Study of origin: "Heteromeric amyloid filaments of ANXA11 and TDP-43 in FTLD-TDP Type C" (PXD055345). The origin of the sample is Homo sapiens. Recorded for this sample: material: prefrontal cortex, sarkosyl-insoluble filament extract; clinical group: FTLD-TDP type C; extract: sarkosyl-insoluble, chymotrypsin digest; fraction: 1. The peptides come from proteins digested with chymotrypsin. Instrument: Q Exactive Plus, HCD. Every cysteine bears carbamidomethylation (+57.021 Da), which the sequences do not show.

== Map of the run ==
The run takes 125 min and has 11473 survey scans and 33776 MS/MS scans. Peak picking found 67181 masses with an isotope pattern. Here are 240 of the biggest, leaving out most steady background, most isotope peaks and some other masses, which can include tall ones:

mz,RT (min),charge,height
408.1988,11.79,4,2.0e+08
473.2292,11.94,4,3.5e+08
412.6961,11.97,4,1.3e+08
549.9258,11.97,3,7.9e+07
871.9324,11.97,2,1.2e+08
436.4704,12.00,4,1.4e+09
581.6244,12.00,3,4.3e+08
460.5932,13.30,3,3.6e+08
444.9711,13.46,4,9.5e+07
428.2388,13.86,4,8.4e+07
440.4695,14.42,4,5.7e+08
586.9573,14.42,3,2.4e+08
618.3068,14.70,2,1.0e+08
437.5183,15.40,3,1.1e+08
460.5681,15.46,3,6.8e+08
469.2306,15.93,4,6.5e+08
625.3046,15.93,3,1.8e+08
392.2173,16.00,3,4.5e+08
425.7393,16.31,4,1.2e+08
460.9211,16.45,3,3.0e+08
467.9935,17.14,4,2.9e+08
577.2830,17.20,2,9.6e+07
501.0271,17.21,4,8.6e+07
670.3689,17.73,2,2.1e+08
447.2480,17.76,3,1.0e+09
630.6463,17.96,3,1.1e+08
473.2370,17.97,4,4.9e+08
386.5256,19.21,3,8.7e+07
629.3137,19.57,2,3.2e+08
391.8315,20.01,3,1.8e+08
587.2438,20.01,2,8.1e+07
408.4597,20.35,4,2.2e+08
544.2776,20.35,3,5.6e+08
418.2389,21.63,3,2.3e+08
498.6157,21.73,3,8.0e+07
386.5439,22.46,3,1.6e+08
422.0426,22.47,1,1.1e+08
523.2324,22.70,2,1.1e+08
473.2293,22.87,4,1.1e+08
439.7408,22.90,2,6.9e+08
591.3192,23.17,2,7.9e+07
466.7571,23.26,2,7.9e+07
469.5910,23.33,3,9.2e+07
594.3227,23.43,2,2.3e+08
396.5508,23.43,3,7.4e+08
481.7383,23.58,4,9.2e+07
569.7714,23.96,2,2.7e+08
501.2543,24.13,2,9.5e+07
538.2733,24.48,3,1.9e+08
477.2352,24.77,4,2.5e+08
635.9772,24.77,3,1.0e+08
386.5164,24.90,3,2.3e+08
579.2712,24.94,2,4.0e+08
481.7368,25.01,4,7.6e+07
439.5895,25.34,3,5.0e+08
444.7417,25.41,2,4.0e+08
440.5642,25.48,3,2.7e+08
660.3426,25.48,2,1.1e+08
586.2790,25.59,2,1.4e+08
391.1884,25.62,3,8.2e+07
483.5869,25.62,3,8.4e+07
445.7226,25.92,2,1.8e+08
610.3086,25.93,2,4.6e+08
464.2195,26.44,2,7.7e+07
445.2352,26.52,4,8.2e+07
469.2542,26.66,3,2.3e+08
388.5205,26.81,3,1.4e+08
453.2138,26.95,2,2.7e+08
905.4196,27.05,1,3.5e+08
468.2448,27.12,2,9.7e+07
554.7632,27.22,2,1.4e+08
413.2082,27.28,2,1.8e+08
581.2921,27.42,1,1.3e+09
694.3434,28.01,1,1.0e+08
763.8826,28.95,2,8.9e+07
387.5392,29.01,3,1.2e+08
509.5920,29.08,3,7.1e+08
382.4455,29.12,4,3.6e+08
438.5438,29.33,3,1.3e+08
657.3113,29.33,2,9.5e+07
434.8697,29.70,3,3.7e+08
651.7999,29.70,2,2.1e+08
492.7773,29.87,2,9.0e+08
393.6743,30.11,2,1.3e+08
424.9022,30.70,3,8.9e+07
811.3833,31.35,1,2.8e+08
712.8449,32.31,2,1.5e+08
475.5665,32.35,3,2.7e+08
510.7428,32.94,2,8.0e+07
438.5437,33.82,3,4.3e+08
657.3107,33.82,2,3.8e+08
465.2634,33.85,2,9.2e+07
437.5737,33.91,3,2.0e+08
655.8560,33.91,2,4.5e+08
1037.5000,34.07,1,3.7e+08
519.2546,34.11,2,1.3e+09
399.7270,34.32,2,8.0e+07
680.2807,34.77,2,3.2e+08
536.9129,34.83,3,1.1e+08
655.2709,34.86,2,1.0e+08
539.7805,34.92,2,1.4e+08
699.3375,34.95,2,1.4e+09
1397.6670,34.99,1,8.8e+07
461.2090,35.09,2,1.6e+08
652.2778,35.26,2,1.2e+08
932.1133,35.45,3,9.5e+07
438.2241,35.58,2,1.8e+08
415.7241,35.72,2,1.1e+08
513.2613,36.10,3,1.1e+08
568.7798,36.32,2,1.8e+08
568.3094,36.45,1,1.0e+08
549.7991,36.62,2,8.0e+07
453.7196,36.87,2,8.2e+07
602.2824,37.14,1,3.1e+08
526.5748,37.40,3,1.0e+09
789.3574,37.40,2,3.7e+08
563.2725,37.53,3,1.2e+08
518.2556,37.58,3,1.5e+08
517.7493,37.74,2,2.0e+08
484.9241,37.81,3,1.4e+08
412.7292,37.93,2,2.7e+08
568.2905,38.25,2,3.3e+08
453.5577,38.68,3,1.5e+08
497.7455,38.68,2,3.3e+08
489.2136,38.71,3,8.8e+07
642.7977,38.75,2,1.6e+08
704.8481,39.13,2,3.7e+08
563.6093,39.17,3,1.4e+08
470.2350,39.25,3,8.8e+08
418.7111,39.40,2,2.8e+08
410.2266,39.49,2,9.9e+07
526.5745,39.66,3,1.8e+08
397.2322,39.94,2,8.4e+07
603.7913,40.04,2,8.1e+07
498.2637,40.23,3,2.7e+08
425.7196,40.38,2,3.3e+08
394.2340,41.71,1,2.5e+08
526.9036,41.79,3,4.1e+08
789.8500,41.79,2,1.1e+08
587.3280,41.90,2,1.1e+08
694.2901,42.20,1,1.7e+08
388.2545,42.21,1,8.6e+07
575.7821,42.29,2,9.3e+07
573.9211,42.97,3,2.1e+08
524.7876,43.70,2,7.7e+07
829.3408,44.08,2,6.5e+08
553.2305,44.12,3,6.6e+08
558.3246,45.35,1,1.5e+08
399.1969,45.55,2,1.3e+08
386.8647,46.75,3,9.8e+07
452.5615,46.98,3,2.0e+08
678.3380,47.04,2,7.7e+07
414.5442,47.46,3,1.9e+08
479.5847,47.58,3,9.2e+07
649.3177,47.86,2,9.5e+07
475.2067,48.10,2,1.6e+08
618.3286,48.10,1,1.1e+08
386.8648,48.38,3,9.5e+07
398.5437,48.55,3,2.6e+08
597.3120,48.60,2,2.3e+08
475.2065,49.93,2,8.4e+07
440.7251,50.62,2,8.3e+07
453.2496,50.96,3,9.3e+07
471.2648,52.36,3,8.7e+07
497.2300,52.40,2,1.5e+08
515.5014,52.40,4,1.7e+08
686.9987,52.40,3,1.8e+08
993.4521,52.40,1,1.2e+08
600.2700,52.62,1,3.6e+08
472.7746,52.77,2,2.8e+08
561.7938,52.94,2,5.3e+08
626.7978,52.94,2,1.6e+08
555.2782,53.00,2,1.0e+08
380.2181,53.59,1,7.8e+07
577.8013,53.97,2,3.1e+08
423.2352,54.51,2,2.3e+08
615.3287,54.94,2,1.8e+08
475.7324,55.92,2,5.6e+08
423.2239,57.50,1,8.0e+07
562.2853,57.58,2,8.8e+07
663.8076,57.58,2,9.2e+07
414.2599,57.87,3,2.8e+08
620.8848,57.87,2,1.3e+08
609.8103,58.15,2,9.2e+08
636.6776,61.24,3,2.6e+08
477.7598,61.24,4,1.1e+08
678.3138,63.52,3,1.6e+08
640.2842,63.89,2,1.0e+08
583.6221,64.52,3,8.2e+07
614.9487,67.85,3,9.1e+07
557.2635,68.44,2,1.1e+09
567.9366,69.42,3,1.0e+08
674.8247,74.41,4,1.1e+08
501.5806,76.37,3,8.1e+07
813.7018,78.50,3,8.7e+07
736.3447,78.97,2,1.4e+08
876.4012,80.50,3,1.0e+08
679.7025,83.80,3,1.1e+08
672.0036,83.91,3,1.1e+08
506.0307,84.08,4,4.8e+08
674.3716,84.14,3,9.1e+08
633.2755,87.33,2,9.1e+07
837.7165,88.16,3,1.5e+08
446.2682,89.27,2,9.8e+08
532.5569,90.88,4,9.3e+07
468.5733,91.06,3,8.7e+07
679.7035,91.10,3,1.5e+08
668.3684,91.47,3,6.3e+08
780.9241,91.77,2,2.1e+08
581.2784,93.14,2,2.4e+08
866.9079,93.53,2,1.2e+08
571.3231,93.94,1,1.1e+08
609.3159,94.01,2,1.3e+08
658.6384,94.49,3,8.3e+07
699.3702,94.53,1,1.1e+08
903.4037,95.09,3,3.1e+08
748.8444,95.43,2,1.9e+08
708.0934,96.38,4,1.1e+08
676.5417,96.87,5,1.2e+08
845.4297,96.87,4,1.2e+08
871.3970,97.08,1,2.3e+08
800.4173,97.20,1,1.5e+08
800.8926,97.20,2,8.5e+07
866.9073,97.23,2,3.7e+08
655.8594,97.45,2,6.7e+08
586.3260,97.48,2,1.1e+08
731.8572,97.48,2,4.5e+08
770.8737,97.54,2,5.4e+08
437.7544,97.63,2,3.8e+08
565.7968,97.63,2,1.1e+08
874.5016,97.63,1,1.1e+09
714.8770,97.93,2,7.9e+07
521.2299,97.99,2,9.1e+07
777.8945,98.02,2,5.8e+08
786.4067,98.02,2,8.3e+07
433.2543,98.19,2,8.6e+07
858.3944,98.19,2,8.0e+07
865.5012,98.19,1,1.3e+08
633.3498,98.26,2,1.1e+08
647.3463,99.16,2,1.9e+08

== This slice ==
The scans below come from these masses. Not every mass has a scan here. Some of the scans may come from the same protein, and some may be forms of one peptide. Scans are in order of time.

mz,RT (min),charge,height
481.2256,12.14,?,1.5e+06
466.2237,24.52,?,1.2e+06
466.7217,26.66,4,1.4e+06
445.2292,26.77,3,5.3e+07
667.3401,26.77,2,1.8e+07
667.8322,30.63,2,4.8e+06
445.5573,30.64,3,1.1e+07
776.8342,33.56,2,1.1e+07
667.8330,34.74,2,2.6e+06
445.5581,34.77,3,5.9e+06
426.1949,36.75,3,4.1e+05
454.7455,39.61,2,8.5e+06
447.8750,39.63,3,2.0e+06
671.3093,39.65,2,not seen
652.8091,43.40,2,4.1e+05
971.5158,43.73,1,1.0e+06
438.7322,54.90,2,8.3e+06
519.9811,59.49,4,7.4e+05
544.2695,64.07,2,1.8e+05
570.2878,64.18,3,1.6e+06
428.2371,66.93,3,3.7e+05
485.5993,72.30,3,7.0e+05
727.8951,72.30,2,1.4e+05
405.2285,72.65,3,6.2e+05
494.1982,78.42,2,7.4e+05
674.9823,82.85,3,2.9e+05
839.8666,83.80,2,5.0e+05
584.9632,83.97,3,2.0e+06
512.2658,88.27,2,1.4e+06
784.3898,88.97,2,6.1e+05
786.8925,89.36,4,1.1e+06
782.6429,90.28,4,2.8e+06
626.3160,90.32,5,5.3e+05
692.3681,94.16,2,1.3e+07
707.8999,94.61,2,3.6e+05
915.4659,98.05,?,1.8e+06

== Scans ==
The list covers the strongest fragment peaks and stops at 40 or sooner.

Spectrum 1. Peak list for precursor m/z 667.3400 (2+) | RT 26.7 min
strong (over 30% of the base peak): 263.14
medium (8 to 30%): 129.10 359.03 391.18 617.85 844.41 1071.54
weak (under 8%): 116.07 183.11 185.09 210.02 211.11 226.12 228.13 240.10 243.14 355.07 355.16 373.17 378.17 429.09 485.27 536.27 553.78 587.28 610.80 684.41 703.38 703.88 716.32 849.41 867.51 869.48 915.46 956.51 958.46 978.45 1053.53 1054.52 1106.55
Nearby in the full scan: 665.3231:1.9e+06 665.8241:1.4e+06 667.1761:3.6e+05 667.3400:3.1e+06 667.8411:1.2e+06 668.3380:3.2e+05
Shortlist:
  INKEKAGQSDPF (99%)
Peaks accounted for:
mz,ion
263.14,y2
1071.54,b10
536.27,b10^2+
228.13,b2
485.27,b4
978.45,y9
378.17,y3
1106.55,y10
869.48,b8
610.80,y11^2+
1054.52,b10-NH3
553.78,y10^2+
1053.53,b10-H2O
849.41,y8
684.41,b6
243.14,int NK
956.51,b9
211.11,b2-NH3

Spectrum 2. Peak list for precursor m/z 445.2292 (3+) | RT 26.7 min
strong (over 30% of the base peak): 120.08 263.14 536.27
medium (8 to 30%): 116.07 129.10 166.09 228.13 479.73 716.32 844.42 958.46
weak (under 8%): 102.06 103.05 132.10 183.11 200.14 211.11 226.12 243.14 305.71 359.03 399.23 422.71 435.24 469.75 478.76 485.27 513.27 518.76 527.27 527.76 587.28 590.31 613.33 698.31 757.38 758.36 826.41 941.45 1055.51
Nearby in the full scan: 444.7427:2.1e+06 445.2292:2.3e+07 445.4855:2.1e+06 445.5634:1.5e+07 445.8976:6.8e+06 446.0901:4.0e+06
Same neutral mass as scan 1, in a different charge state and at about the same time. The peaks in common include that scan's b2, b4, b10^2+ and y2.
Shortlist:
  INKEKAGQSDPF (99%)
Peaks accounted for:
mz,ion
120.08,F immonium
263.14,y2
536.27,b10^2+
166.09,y1
228.13,b2
527.76,b10-NH3^2+
527.27,b10-H2O^2+
478.76,b9^2+
211.11,b2-NH3
469.75,b9-H2O^2+
435.24,b8^2+
243.14,int NK
102.06,E immonium
485.27,b4
200.14,a2

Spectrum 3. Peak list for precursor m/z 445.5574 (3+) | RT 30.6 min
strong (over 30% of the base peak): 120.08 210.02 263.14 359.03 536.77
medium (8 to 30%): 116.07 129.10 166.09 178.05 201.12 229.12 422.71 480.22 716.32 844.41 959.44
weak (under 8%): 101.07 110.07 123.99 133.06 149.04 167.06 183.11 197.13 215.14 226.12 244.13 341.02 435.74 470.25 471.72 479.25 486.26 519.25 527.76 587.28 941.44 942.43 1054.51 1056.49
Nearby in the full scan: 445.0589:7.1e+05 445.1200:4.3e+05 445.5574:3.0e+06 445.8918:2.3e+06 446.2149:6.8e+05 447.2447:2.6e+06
Compared with scan 2, the neutral mass is about 0.98 Da heavier. Shared peaks include that scan's y1 and y2. Moved by the same mass, divided by the ion's charge: that scan's b2 to 229.12, b4 to 486.26, b8^2+ to 435.74, b9^2+ to 479.25, b10^2+ to 536.77.
Shortlist:
  IN[Deamidated]KEKAGQSDPF (95%)
Peaks accounted for:
mz,ion
120.08,F immonium
536.77,b10^2+
263.14,y2
166.09,y1
229.12,b2
201.12,a2
527.76,b10-H2O^2+
479.25,b9^2+
470.25,b9-H2O^2+
486.26,b4
244.13,int N[Deamidated]K
101.07,Q immonium
435.74,b8^2+
1054.51,b10-H2O

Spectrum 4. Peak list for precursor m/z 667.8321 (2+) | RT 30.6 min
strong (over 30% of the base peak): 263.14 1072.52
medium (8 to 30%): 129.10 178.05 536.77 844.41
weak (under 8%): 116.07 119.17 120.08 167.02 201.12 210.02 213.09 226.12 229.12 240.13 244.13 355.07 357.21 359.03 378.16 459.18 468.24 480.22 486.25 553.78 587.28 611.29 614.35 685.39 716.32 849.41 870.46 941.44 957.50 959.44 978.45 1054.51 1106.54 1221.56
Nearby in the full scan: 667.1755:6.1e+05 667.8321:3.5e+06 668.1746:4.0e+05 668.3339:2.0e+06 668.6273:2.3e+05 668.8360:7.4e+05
Same neutral mass as scan 3, in a different charge state and at about the same time. The peaks in common include scan 3's b2, b4, b10^2+ and y2.
Shortlist:
  IN[Deamidated]KEKAGQSDPF (99%)
Peaks accounted for:
mz,ion
263.14,y2
1072.52,b10
536.77,b10^2+
486.25,b4
1054.51,b10-H2O
553.78,y10^2+
378.16,y3
611.29,y11^2+
978.45,y9
870.46,b8
685.39,b6
849.41,y8
957.50,b9
614.35,b5
229.12,b2
201.12,a2
1106.54,y10
244.13,int N[Deamidated]K
120.08,F immonium
468.24,b4-H2O
213.09,int DP
357.21,b3
1221.56,y11

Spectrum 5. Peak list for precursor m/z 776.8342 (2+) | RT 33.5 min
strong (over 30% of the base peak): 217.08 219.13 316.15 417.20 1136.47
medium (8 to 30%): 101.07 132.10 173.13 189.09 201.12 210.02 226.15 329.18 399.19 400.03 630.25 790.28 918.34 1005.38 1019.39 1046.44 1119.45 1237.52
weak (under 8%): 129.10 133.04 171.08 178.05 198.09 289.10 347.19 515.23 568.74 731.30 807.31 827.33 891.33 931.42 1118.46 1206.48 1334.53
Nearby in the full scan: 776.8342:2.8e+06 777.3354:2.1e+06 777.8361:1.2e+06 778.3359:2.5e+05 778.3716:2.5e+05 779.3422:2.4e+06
Shortlist:
  SEVTPKCEDCQSL (99%)
Peaks accounted for:
mz,ion
217.08,b2
316.15,b3
1136.47,y9
219.13,y2
417.20,b4
201.12,y2-H2O
189.09,a2
790.28,int PKCEDC
630.25,int PKCED
1046.44,b9
1237.52,y10
132.10,y1
399.19,b4-H2O
1119.45,y9-NH3
226.15,int PK
101.07,Q immonium
329.18,y3-H2O
133.04,C(cam) immonium
289.10,int CQ
1206.48,b10
1118.46,y9-H2O
931.42,b8
568.74,y9^2+
515.23,int PKCE
347.19,y3
1334.53,b11

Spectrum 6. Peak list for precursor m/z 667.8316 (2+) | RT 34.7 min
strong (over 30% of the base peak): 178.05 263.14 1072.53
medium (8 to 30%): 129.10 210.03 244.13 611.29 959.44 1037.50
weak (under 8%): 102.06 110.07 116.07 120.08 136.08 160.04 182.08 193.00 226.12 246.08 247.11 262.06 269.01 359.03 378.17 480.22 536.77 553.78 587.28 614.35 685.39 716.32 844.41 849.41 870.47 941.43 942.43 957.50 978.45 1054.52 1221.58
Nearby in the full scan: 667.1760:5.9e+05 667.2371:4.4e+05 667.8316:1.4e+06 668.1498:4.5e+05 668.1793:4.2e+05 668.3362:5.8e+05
The same precursor as scan 4, but 4 min later. Recurring here: that scan's b10^2+, y2, y3, y8, y9, y10^2+, y11 and y11^2+.
Shortlist:
  IN[Deamidated]KEKAGQSDPF (99%)
Peaks accounted for:
mz,ion
263.14,y2
1072.53,b10
611.29,y11^2+
244.13,int N[Deamidated]K
120.08,F immonium
978.45,y9
1054.52,b10-H2O
536.77,b10^2+
1221.58,y11
378.17,y3
553.78,y10^2+
870.47,b8
614.35,b5
685.39,b6
957.50,b9
849.41,y8
102.06,E immonium

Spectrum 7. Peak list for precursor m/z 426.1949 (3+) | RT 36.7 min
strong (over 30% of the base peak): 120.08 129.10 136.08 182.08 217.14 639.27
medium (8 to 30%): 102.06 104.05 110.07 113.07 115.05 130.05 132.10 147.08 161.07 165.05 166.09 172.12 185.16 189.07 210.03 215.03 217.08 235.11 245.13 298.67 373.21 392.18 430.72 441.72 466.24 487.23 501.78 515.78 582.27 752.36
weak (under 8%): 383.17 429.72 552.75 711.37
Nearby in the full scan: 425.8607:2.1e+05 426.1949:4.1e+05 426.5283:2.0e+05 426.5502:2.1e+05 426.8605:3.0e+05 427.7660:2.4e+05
Shortlist:
  GGGMDFDSKKAY isolated at M+1 (99%)
Peaks accounted for:
mz,ion
136.08,Y immonium
120.08,F immonium
182.08,y1
487.23,y8^2+
115.05,b2
104.05,M immonium
235.11,y2-H2O
298.67,y5^2+
429.72,y7^2+
711.37,y6
552.75,y9^2+

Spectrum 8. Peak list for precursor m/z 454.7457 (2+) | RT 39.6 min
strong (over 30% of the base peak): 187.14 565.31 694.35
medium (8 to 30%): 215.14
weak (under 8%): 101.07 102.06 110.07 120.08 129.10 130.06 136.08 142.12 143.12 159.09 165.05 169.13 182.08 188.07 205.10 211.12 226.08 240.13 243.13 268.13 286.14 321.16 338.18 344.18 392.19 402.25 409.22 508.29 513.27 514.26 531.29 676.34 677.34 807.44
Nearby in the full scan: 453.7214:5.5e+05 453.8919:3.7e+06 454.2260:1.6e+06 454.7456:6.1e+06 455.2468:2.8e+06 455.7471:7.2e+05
Shortlist:
  TLEGVARY (99%)
Peaks accounted for:
mz,ion
187.14,a2
694.35,y6
565.31,y5
215.14,b2
409.22,y3
676.34,y6-H2O
136.08,Y immonium
508.29,y4
807.44,y7
102.06,E immonium
338.18,y2
182.08,y1
243.13,int LE
321.16,y2-NH3
344.18,b3
268.13,int EGV-H2O
392.19,y3-NH3
286.14,int EGV

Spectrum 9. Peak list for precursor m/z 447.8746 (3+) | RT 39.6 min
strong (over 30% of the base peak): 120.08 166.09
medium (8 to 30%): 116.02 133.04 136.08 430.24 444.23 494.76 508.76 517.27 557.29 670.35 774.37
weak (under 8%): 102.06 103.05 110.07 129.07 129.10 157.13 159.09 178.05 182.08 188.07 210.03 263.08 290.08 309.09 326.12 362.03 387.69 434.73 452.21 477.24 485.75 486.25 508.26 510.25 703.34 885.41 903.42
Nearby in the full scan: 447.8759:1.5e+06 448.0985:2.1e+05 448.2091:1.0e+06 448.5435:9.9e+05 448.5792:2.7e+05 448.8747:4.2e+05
Shortlist:
  SSREKDAIECF (99%)
Peaks accounted for:
mz,ion
120.08,F immonium
166.09,y1
133.04,C(cam) immonium
444.23,b8^2+
774.37,b7
508.76,b9^2+
703.34,b6
102.06,E immonium
387.69,b7^2+
326.12,y2
290.08,int EC

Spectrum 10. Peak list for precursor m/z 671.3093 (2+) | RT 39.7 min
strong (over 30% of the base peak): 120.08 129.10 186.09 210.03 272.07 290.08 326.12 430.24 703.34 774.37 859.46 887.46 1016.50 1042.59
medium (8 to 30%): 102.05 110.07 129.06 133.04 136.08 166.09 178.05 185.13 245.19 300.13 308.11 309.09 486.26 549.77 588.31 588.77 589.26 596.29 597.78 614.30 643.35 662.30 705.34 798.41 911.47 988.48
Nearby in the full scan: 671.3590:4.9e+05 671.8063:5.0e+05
The same neutral mass as scan 9, in a different charge state and at about the same time. The peaks in common include scan 9's b6, b7, y1 and y2.
Shortlist:
  SSREKDAIECF (99%)
Peaks accounted for:
mz,ion
326.12,y2
1016.50,b9
887.46,b8
703.34,b6
859.46,a8
774.37,b7
120.08,F immonium
588.77,b10^2+
166.09,y1
308.11,y2-H2O
133.04,C(cam) immonium
662.30,precursor-H2O^2+
588.31,b5
102.05,E immonium

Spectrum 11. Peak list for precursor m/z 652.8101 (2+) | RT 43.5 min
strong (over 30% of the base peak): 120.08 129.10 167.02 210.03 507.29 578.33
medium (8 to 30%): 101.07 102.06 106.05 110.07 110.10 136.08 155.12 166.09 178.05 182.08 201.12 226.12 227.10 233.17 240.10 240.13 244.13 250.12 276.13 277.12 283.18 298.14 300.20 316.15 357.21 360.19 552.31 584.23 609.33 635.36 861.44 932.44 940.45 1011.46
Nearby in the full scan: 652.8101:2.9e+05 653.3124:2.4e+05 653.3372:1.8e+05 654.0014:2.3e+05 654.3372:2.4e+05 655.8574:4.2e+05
Shortlist:
  KDIPNENEAQF (99%)
Peaks accounted for:
mz,ion
120.08,F immonium
357.21,b3
166.09,y1
276.13,y2-H2O
244.13,b2
226.12,b2-H2O
102.06,E immonium
227.10,b2-NH3
101.07,Q immonium
584.23,int PNENE
277.12,y2-NH3

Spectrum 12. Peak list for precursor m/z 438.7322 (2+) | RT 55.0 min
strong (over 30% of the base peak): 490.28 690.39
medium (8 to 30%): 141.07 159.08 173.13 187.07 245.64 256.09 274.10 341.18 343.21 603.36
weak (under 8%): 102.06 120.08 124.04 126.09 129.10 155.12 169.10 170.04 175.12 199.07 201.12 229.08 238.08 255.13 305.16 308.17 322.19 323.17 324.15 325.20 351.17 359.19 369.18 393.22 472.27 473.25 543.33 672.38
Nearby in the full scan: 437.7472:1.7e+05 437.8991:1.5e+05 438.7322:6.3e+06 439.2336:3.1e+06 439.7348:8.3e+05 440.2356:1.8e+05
Shortlist:
  GESLPARF (99%)
Peaks accounted for:
mz,ion
490.28,y4
690.39,y6
187.07,b2
159.08,a2
256.09,b3-H2O
274.10,b3
245.64,y4^2+
173.13,int SL-CO
603.36,y5
473.25,y4-NH3
102.06,E immonium
325.20,int PAR
369.18,b4-H2O
201.12,int SL
393.22,y3
305.16,y2-NH3
322.19,y2
120.08,F immonium
169.10,int PA
672.38,y6-H2O
472.27,y4-H2O

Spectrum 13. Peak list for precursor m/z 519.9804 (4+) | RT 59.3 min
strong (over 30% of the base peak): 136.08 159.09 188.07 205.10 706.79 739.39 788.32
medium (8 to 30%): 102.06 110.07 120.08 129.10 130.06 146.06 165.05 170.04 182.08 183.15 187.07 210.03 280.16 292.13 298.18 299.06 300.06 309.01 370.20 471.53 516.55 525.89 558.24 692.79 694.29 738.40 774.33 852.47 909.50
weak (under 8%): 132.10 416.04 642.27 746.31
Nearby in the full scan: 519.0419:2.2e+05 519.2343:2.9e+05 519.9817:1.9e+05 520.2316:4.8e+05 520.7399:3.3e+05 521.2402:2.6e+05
Shortlist:
  TSHCVSASCRHEYPLSW (90%)
Peaks accounted for:
mz,ion
788.32,b13^2+
205.10,y1
159.09,W immonium
706.79,b12^2+
136.08,Y immonium
525.89,b13^3+
292.13,y2
102.06,E immonium
110.07,H immonium
471.53,b12^3+
280.16,int PLS-H2O
558.24,b14^3+
298.18,int PLS
642.27,b11^2+

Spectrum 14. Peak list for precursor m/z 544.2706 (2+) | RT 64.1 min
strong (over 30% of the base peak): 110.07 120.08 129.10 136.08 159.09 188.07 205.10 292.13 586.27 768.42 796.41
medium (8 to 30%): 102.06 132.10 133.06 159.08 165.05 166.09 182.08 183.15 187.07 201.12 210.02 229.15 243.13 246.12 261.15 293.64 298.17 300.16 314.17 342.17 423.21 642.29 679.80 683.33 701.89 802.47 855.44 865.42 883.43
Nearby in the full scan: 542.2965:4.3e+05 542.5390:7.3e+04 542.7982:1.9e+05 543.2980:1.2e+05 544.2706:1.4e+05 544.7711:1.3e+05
Against scan 13, this peptide measures about 989.37 Da lighter. The peaks in common include scan 13's y1 and y2. Moved by the same mass, divided by the ion's charge: that scan's b13^2+ to 293.64 (b4^2+ here).
Shortlist:
  RHEYPLSW (99%)
Peaks accounted for:
mz,ion
586.27,b4
205.10,y1
292.13,y2
110.07,H immonium
768.42,a6
796.41,b6
136.08,Y immonium
159.09,W immonium
423.21,b3
293.64,b4^2+
865.42,b7-H2O
102.06,E immonium
342.17,b5^2+
298.17,int PLS
201.12,int LS

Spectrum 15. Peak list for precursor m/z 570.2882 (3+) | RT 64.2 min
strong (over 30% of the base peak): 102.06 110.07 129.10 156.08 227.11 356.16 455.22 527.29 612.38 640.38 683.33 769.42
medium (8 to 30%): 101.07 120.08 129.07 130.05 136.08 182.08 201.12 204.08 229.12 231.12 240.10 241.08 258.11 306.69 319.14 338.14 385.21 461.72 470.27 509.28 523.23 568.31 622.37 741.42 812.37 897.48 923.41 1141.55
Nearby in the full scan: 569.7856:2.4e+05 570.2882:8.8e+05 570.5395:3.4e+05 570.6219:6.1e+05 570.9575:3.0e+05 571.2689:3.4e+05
Shortlist:
  ERIAGLEQEDLVEAH (99%)
Peaks accounted for:
mz,ion
640.38,b6
156.08,y1
769.42,b7
455.22,y4
527.29,b5
102.06,a1
356.16,y3
110.07,H immonium
227.11,y2
683.33,y6
612.38,a6
201.12,int DL-CO
812.37,y7
240.10,int EQ-H2O
897.48,b8
338.14,y3-H2O
741.42,a7
101.07,Q immonium
622.37,b6-H2O
258.11,int EQ
229.12,int DL
461.72,y8-H2O^2+
470.27,b4
1141.55,b10
923.41,y8-NH3
385.21,b7^2+
129.07,int AG
509.28,b5-H2O

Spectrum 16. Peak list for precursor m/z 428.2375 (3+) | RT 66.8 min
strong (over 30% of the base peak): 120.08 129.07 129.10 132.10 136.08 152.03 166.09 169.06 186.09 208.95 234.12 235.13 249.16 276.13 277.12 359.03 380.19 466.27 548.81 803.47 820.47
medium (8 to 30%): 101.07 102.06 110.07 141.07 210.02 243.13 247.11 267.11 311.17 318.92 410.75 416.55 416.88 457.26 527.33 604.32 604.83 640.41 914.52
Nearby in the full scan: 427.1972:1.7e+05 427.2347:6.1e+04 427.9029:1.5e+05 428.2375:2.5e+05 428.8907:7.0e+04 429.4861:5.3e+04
Shortlist:
  GQYLERLKQF isolated at M+1 (90%)
Peaks accounted for:
mz,ion
120.08,F immonium
136.08,Y immonium
186.09,b2
169.06,b2-NH3
548.81,y8^2+
166.09,y1
276.13,y2-H2O
277.12,y2-NH3
820.47,y6
101.07,Q immonium
604.83,y9-NH3^2+ isotope
604.32,y9-NH3^2+
527.33,int ERLK
102.06,E immonium

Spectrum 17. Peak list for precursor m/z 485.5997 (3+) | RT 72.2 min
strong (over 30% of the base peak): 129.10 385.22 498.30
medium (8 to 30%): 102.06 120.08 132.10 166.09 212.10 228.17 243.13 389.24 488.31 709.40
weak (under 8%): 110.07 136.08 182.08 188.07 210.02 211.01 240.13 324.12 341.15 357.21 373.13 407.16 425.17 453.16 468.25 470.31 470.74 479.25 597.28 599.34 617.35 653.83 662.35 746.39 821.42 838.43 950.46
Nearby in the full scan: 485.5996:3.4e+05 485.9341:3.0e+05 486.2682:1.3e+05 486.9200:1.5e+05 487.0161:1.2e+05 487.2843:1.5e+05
Shortlist:
  RIDLPNEEVKEL (99%)
Peaks accounted for:
mz,ion
498.30,b4
385.22,b3
102.06,E immonium
389.24,y3
709.40,b6
488.31,y4
132.10,y1
212.10,int PN
228.17,int VK
243.13,y2-H2O
950.46,b8-NH3
746.39,y6
357.21,int EVK
838.43,b7
653.83,b11-NH3^2+
617.35,y5
373.13,int NEE
341.15,int PNE
599.34,y5-H2O
470.31,a4
479.25,y8^2+
662.35,b11^2+
470.74,y8-NH3^2+
821.42,b7-NH3

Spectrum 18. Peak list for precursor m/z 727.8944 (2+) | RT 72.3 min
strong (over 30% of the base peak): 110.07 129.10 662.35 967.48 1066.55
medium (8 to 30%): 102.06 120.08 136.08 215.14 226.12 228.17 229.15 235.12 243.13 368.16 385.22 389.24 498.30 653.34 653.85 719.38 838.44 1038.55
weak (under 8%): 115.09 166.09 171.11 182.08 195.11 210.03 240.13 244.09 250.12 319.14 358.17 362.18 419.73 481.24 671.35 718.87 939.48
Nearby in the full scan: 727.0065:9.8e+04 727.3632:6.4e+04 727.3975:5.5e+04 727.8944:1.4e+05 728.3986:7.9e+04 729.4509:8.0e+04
Same neutral mass as scan 17, at another charge and at about the same time. Recurring here: that scan's b3, b4, b7, b11^2+ and y3.
Shortlist:
  RIDLPNEEVKEL (99%)
Peaks accounted for:
mz,ion
1066.55,b9
967.48,b8
662.35,b11^2+
389.24,y3
385.22,b3
838.44,b7
498.30,b4
1038.55,a9
102.06,E immonium
243.13,y2-H2O
719.38,precursor-NH3^2+
653.34,b11-H2O^2+
419.73,b7^2+
939.48,y8-H2O

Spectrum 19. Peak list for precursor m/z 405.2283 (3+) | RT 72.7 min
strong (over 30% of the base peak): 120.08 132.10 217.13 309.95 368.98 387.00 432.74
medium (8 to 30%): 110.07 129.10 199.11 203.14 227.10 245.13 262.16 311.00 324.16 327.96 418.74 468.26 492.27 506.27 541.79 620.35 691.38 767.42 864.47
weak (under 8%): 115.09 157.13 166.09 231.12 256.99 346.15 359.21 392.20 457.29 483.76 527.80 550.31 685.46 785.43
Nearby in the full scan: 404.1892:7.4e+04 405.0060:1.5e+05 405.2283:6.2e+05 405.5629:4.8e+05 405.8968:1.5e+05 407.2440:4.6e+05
Shortlist:
  KKHPEPFFAL (99%)
Peaks accounted for:
mz,ion
132.10,y1
120.08,F immonium
432.74,b7^2+
217.13,int PF-CO
506.27,b8^2+
227.10,int PE
245.13,int PF
203.14,y2
110.07,H immonium
199.11,int PE-CO
129.10,b2^2+
864.47,b7
541.79,b9^2+
620.35,b5
324.16,int PEP
359.21,b6^2+
392.20,int PFF

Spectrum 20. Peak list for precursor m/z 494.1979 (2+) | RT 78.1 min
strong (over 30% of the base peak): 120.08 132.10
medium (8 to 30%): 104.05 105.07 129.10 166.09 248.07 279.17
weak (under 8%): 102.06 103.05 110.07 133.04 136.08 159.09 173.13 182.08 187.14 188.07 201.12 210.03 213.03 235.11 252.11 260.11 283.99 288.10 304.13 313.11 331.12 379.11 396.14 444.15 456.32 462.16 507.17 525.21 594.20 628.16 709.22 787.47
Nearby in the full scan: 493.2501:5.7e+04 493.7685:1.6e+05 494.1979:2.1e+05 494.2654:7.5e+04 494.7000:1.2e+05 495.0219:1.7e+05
Shortlist:
  SCMQSDFL (95%)
Peaks accounted for:
mz,ion
120.08,F immonium
132.10,y1
248.07,b2
279.17,y2
104.05,M immonium
507.17,b4
379.11,b3
260.11,int MQ
462.16,int MQSD
331.12,int QSD
709.22,b6
313.11,int QSD-H2O
133.04,C(cam) immonium
594.20,b5

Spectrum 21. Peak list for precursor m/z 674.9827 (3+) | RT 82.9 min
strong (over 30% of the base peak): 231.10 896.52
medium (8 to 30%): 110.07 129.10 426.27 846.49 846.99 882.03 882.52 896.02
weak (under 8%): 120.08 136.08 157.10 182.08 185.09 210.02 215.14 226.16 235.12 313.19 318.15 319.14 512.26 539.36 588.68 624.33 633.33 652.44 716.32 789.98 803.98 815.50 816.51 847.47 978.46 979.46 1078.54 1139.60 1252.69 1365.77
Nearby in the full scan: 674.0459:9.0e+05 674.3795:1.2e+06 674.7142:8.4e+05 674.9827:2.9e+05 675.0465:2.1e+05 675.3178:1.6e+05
Shortlist:
  LGM[Oxidation]IMGLGGGM[Oxidation]DFDSKKAY (30%)
  LGM[Oxidation]IM[Oxidation]GLGGGMDFDSKKAY (25%)
The doubt is over which residue is modified.
Peaks accounted for (top candidate):
mz,ion
136.08,Y immonium
120.08,F immonium
182.08,y1
318.15,b3

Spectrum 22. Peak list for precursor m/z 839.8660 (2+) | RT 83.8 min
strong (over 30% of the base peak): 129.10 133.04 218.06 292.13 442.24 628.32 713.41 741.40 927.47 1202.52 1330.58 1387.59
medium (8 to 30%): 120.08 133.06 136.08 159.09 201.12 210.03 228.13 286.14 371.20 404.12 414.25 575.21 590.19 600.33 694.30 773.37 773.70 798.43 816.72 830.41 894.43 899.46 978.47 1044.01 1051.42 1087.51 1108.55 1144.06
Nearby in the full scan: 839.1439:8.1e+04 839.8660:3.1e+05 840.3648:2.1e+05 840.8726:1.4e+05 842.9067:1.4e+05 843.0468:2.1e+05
Shortlist:
  RDVAWLGECDQGCL (99%)
Peaks accounted for:
mz,ion
628.32,b5
741.40,b6
442.24,b4
292.13,y2
1202.52,b10
927.47,b8
713.41,a6
218.06,int GC
1330.58,b11
1387.59,b12
133.04,C(cam) immonium
600.33,a5
159.09,W immonium
798.43,b7
1087.51,b9
694.30,b12^2+
371.20,b3
404.12,int CDQ
1051.42,y9
286.14,int DVA
414.25,a4
575.21,y5-NH3

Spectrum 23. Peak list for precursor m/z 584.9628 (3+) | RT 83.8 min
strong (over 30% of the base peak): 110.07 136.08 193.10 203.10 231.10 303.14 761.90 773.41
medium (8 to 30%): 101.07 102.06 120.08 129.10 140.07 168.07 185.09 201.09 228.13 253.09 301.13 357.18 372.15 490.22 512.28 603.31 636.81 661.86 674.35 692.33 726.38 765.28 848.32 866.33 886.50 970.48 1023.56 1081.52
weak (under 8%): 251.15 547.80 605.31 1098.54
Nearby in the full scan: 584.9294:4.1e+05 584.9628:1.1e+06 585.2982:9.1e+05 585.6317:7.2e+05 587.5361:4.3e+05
Shortlist:
  TEAEIDAHLVALAERD (99%)
Peaks accounted for:
mz,ion
110.07,H immonium
203.10,a2
231.10,b2
761.90,y14^2+
773.41,y7
674.35,y6
886.50,y8
1023.56,y9
661.86,y12^2+
201.09,int EA
102.06,E immonium
490.22,y4
603.31,y5
512.28,y9^2+
726.38,y13^2+
547.80,y10^2+
605.31,y11^2+
251.15,int HL

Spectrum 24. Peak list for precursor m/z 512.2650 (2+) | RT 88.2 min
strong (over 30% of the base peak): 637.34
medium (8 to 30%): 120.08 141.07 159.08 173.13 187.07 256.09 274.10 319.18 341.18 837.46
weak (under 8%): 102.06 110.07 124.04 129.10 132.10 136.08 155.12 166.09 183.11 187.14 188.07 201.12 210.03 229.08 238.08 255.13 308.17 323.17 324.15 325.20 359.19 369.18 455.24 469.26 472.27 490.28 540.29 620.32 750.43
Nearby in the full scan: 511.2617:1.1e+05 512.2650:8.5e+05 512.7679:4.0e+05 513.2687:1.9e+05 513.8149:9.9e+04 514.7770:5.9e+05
Compared with scan 12, this peptide measures about 147.07 Da heavier. The peaks in common include that scan's b2 and b3. Moved by the same mass, divided by the ion's charge: that scan's y2 to 469.26 (y3 here), y3 to 540.29 (y4 here), y4 to 637.34 (y5 here), y4^2+ to 319.18 (y5^2+ here), y5 to 750.43 (y6 here).
Shortlist:
  GESLPARFF (99%)
Peaks accounted for:
mz,ion
637.34,y5
256.09,b3-H2O
187.07,b2
274.10,b3
319.18,y5^2+
837.46,y7
159.08,a2
173.13,int SL-CO
120.08,F immonium
325.20,int PAR
540.29,y4
750.43,y6
369.18,b4-H2O
166.09,y1
102.06,E immonium
620.32,y5-NH3
201.12,int SL
469.26,y3
472.27,int PARF
183.11,int SL-H2O

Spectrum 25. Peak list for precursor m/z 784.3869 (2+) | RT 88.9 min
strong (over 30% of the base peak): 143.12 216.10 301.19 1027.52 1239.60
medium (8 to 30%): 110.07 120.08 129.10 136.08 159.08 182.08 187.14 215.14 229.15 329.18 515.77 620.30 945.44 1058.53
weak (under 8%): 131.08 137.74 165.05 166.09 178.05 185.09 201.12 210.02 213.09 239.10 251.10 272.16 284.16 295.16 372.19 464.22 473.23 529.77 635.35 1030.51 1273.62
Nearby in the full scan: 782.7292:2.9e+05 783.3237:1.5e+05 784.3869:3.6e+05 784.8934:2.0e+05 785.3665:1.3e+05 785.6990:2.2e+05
Shortlist:
  SAGIPDFRSPSTGLY (90%)
Peaks accounted for:
mz,ion
1239.60,y11
216.10,b3
301.19,a4
1027.52,y9
182.08,y1
136.08,Y immonium
120.08,F immonium
159.08,b2
329.18,b4
620.30,y11^2+
131.08,a2
1273.62,b13
295.16,y2
185.09,int SP
213.09,int PD
272.16,int TGL

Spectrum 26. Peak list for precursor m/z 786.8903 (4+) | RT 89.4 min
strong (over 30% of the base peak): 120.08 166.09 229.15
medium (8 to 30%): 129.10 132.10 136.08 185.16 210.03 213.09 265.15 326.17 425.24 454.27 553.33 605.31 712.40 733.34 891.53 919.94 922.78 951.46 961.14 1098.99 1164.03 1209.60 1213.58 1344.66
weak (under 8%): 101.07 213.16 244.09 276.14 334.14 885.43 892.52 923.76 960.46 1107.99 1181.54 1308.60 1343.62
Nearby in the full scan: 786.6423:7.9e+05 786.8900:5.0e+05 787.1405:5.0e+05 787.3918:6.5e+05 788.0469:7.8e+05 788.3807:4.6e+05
Shortlist:
  M[Oxidation]KEKIFSEVTPKCEDCQSLVKPDIVF isolated at M+1 (85%)
Peaks accounted for:
mz,ion
166.09,y1
120.08,F immonium
454.27,int KPDI
1213.58,b20^2+
326.17,int PDI
605.31,b10^2+
265.15,y2
425.24,int PDIV
922.78,b23^3+
1098.99,b18-NH3^2+
1209.60,b10
919.94,b15^2+
1164.03,b19^2+
101.07,Q immonium
960.46,b24^3+
276.14,b2

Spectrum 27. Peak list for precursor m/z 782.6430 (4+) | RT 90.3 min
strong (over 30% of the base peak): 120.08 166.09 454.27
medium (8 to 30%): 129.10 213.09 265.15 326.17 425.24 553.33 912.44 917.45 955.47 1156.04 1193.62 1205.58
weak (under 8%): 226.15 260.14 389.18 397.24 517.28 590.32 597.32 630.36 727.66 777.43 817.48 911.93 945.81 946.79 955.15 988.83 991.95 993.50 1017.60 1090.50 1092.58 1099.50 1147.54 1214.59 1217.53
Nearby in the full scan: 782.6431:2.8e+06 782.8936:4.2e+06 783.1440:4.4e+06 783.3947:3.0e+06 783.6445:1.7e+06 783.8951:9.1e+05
Shortlist:
  MKEKIFSEVTPKCEDCQSLVKPDIVF (99%)
Peaks accounted for:
mz,ion
166.09,y1
120.08,F immonium
454.27,int KPDI
326.17,int PDI
1205.58,b20^2+
213.09,int PD
265.15,y2
425.24,int PDIV
1193.62,b10
917.45,b23^3+
955.47,b24^3+ isotope
1156.04,b19^2+
912.44,b15^2+ isotope
1092.58,b9
817.48,y7
226.15,int PK
630.36,b5
911.93,b15^2+
260.14,b2
993.50,b8
597.32,b10^2+
1099.50,b18^2+
1090.50,b18-H2O^2+
517.28,b4
1017.60,y9
955.15,b24^3+
1147.54,b19-NH3^2+
389.18,b3
777.43,b6
590.32,y5
991.95,b16^2+

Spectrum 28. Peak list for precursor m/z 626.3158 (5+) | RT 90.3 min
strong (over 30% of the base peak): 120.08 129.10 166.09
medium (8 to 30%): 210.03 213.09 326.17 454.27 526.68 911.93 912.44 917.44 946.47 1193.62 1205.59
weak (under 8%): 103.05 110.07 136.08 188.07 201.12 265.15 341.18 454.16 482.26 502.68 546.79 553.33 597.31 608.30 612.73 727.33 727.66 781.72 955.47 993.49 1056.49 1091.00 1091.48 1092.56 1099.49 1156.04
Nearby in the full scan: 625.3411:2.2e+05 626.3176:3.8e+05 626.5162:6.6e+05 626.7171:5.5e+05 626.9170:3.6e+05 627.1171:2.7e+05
Same neutral mass as scan 27, at another charge and at about the same time. Shared peaks include scan 27's b10^2+, b15^2+, b18^2+, b19^2+, b20^2+, b23^3+, y1 and y2.
Shortlist:
  MKEKIFSEVTPKCEDCQSLVKPDIVF (90%)
Peaks accounted for:
mz,ion
120.08,F immonium
166.09,y1
454.27,int KPDI
326.17,int PDI
917.44,b23^3+
1205.59,b20^2+
213.09,int PD
1193.62,b10
911.93,b15^2+
265.15,y2
1156.04,b19^2+
341.18,int KPD
608.30,b15^3+
1091.00,b18-NH3^2+
597.31,b10^2+
1099.49,b18^2+
993.49,b8
201.12,int VT
546.79,b9^2+
1092.56,b9

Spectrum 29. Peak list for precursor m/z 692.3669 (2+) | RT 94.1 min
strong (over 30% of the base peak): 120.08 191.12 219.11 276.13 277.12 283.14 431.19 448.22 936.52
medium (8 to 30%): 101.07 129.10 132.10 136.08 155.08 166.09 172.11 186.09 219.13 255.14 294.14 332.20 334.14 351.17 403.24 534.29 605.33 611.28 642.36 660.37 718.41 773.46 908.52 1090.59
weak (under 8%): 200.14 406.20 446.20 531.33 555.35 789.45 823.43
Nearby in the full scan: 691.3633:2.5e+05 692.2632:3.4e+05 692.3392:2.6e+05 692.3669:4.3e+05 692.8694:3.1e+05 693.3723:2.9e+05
Shortlist:
  FALAKELYPGQF (99%)
Peaks accounted for:
mz,ion
448.22,y4
283.14,int PGQ
120.08,F immonium
936.52,b8
219.11,b2
191.12,a2
431.19,y4-NH3
277.12,y2-NH3
276.13,y2-H2O
773.46,b7
611.28,y5
101.07,Q immonium
332.20,b3
166.09,y1
534.29,int KELY
136.08,Y immonium
186.09,int GQ
294.14,y2
660.37,b6
155.08,int PG
403.24,b4
334.14,y3-NH3
351.17,y3
642.36,b6-H2O
1090.59,b10
908.52,a8
200.14,int AK
406.20,int ELY
446.20,int YPGQ
531.33,b5

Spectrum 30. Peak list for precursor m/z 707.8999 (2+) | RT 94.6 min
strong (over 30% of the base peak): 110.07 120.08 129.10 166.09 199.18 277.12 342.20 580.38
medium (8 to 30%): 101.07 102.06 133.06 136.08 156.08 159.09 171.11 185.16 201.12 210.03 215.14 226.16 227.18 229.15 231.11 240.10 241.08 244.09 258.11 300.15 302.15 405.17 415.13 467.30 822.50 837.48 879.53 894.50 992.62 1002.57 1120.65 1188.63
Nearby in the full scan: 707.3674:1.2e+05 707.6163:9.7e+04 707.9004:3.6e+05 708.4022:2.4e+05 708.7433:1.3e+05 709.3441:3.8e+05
Shortlist:
  LLDAPKLAGIQEF (99%)
Peaks accounted for:
mz,ion
120.08,F immonium
166.09,y1
199.18,a2
277.12,y2-H2O
580.38,int PKLAGI
342.20,b3
992.62,b10
227.18,b2
879.53,b9
101.07,Q immonium
258.11,int QE
102.06,E immonium
405.17,y3-H2O
1002.57,y9
171.11,int GI
1188.63,y11
300.15,int LDA
240.10,int QE-H2O
467.30,int PKLAG
226.16,int PK

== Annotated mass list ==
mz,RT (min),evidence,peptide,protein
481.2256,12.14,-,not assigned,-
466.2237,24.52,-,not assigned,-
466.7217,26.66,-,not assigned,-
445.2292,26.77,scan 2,INKEKAGQSDPF,SIRT2
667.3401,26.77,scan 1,INKEKAGQSDPF,SIRT2
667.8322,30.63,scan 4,IN[Deamidated]KEKAGQSDPF,SIRT2
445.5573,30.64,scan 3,IN[Deamidated]KEKAGQSDPF,SIRT2
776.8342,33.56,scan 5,SEVTPKCEDCQSL,SIRT2
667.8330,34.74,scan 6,IN[Deamidated]KEKAGQSDPF,SIRT2
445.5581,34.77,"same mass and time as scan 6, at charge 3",IN[Deamidated]KEKAGQSDPF,SIRT2
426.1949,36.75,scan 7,GGGMDFDSKKAY isolated at M+1,SIRT2
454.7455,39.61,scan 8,TLEGVARY,SIRT2
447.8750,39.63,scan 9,SSREKDAIECF,ABHD17B
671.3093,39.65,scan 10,SSREKDAIECF,ABHD17B
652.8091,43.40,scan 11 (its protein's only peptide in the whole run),KDIPNENEAQF,AP1B1 (rests on one peptide)
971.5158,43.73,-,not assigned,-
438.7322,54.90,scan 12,GESLPARF,SIRT2
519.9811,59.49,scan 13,TSHCVSASCRHEYPLSW,SIRT2
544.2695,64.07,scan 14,RHEYPLSW,SIRT2
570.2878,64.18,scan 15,ERIAGLEQEDLVEAH,SIRT2
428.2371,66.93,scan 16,GQYLERLKQF isolated at M+1,ABHD17B
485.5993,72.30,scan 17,RIDLPNEEVKEL,SYNJ1
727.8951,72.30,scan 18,RIDLPNEEVKEL,SYNJ1
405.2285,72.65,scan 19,KKHPEPFFAL,SIRT2
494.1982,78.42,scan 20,SCMQSDFL,SIRT2
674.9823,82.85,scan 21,LGM[Oxidation]IMGLGGGM[Oxidation]DFDSKKAY (only a guess),"SIRT2, if the peptide is right"
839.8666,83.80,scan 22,RDVAWLGECDQGCL,SIRT2
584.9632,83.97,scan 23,TEAEIDAHLVALAERD,PSMA6
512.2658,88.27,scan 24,GESLPARFF,SIRT2
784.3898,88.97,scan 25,SAGIPDFRSPSTGLY,SIRT2
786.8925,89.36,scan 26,M[Oxidation]KEKIFSEVTPKCEDCQSLVKPDIVF isolated at M+1,SIRT2
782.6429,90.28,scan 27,MKEKIFSEVTPKCEDCQSLVKPDIVF,SIRT2
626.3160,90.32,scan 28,MKEKIFSEVTPKCEDCQSLVKPDIVF,SIRT2
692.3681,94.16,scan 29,FALAKELYPGQF,SIRT2
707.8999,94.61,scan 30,LLDAPKLAGIQEF,SYNJ1
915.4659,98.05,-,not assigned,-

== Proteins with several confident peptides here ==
- Scans 1, 2, 3, 4, 5, 6, 7, 8, 12, 13, 14, 15, 19, 20, 22, 24, 25, 26, 27, 28 and 29: 15 peptides of NAD-dependent protein deacetylase sirtuin-2 (SIRT2, Q8IXJ6). These scans cover residues 63-70, 90-104, 125-143, 173-187, 192-234, 236-252, 285-296 and 304-329 of its 389 residues. Scan 21 may belong here too.
- Scans 9, 10 and 16: 2 peptides of Alpha/beta hydrolase domain-containing protein 17B (ABHD17B, Q5VST6). These scans cover residues 59-69 and 271-280 of its 288 residues.
- Scans 17, 18 and 30: 2 peptides of Synaptojanin-1 (SYNJ1, O43426). These scans cover residues 562-574 and 734-745 of its 1573 residues.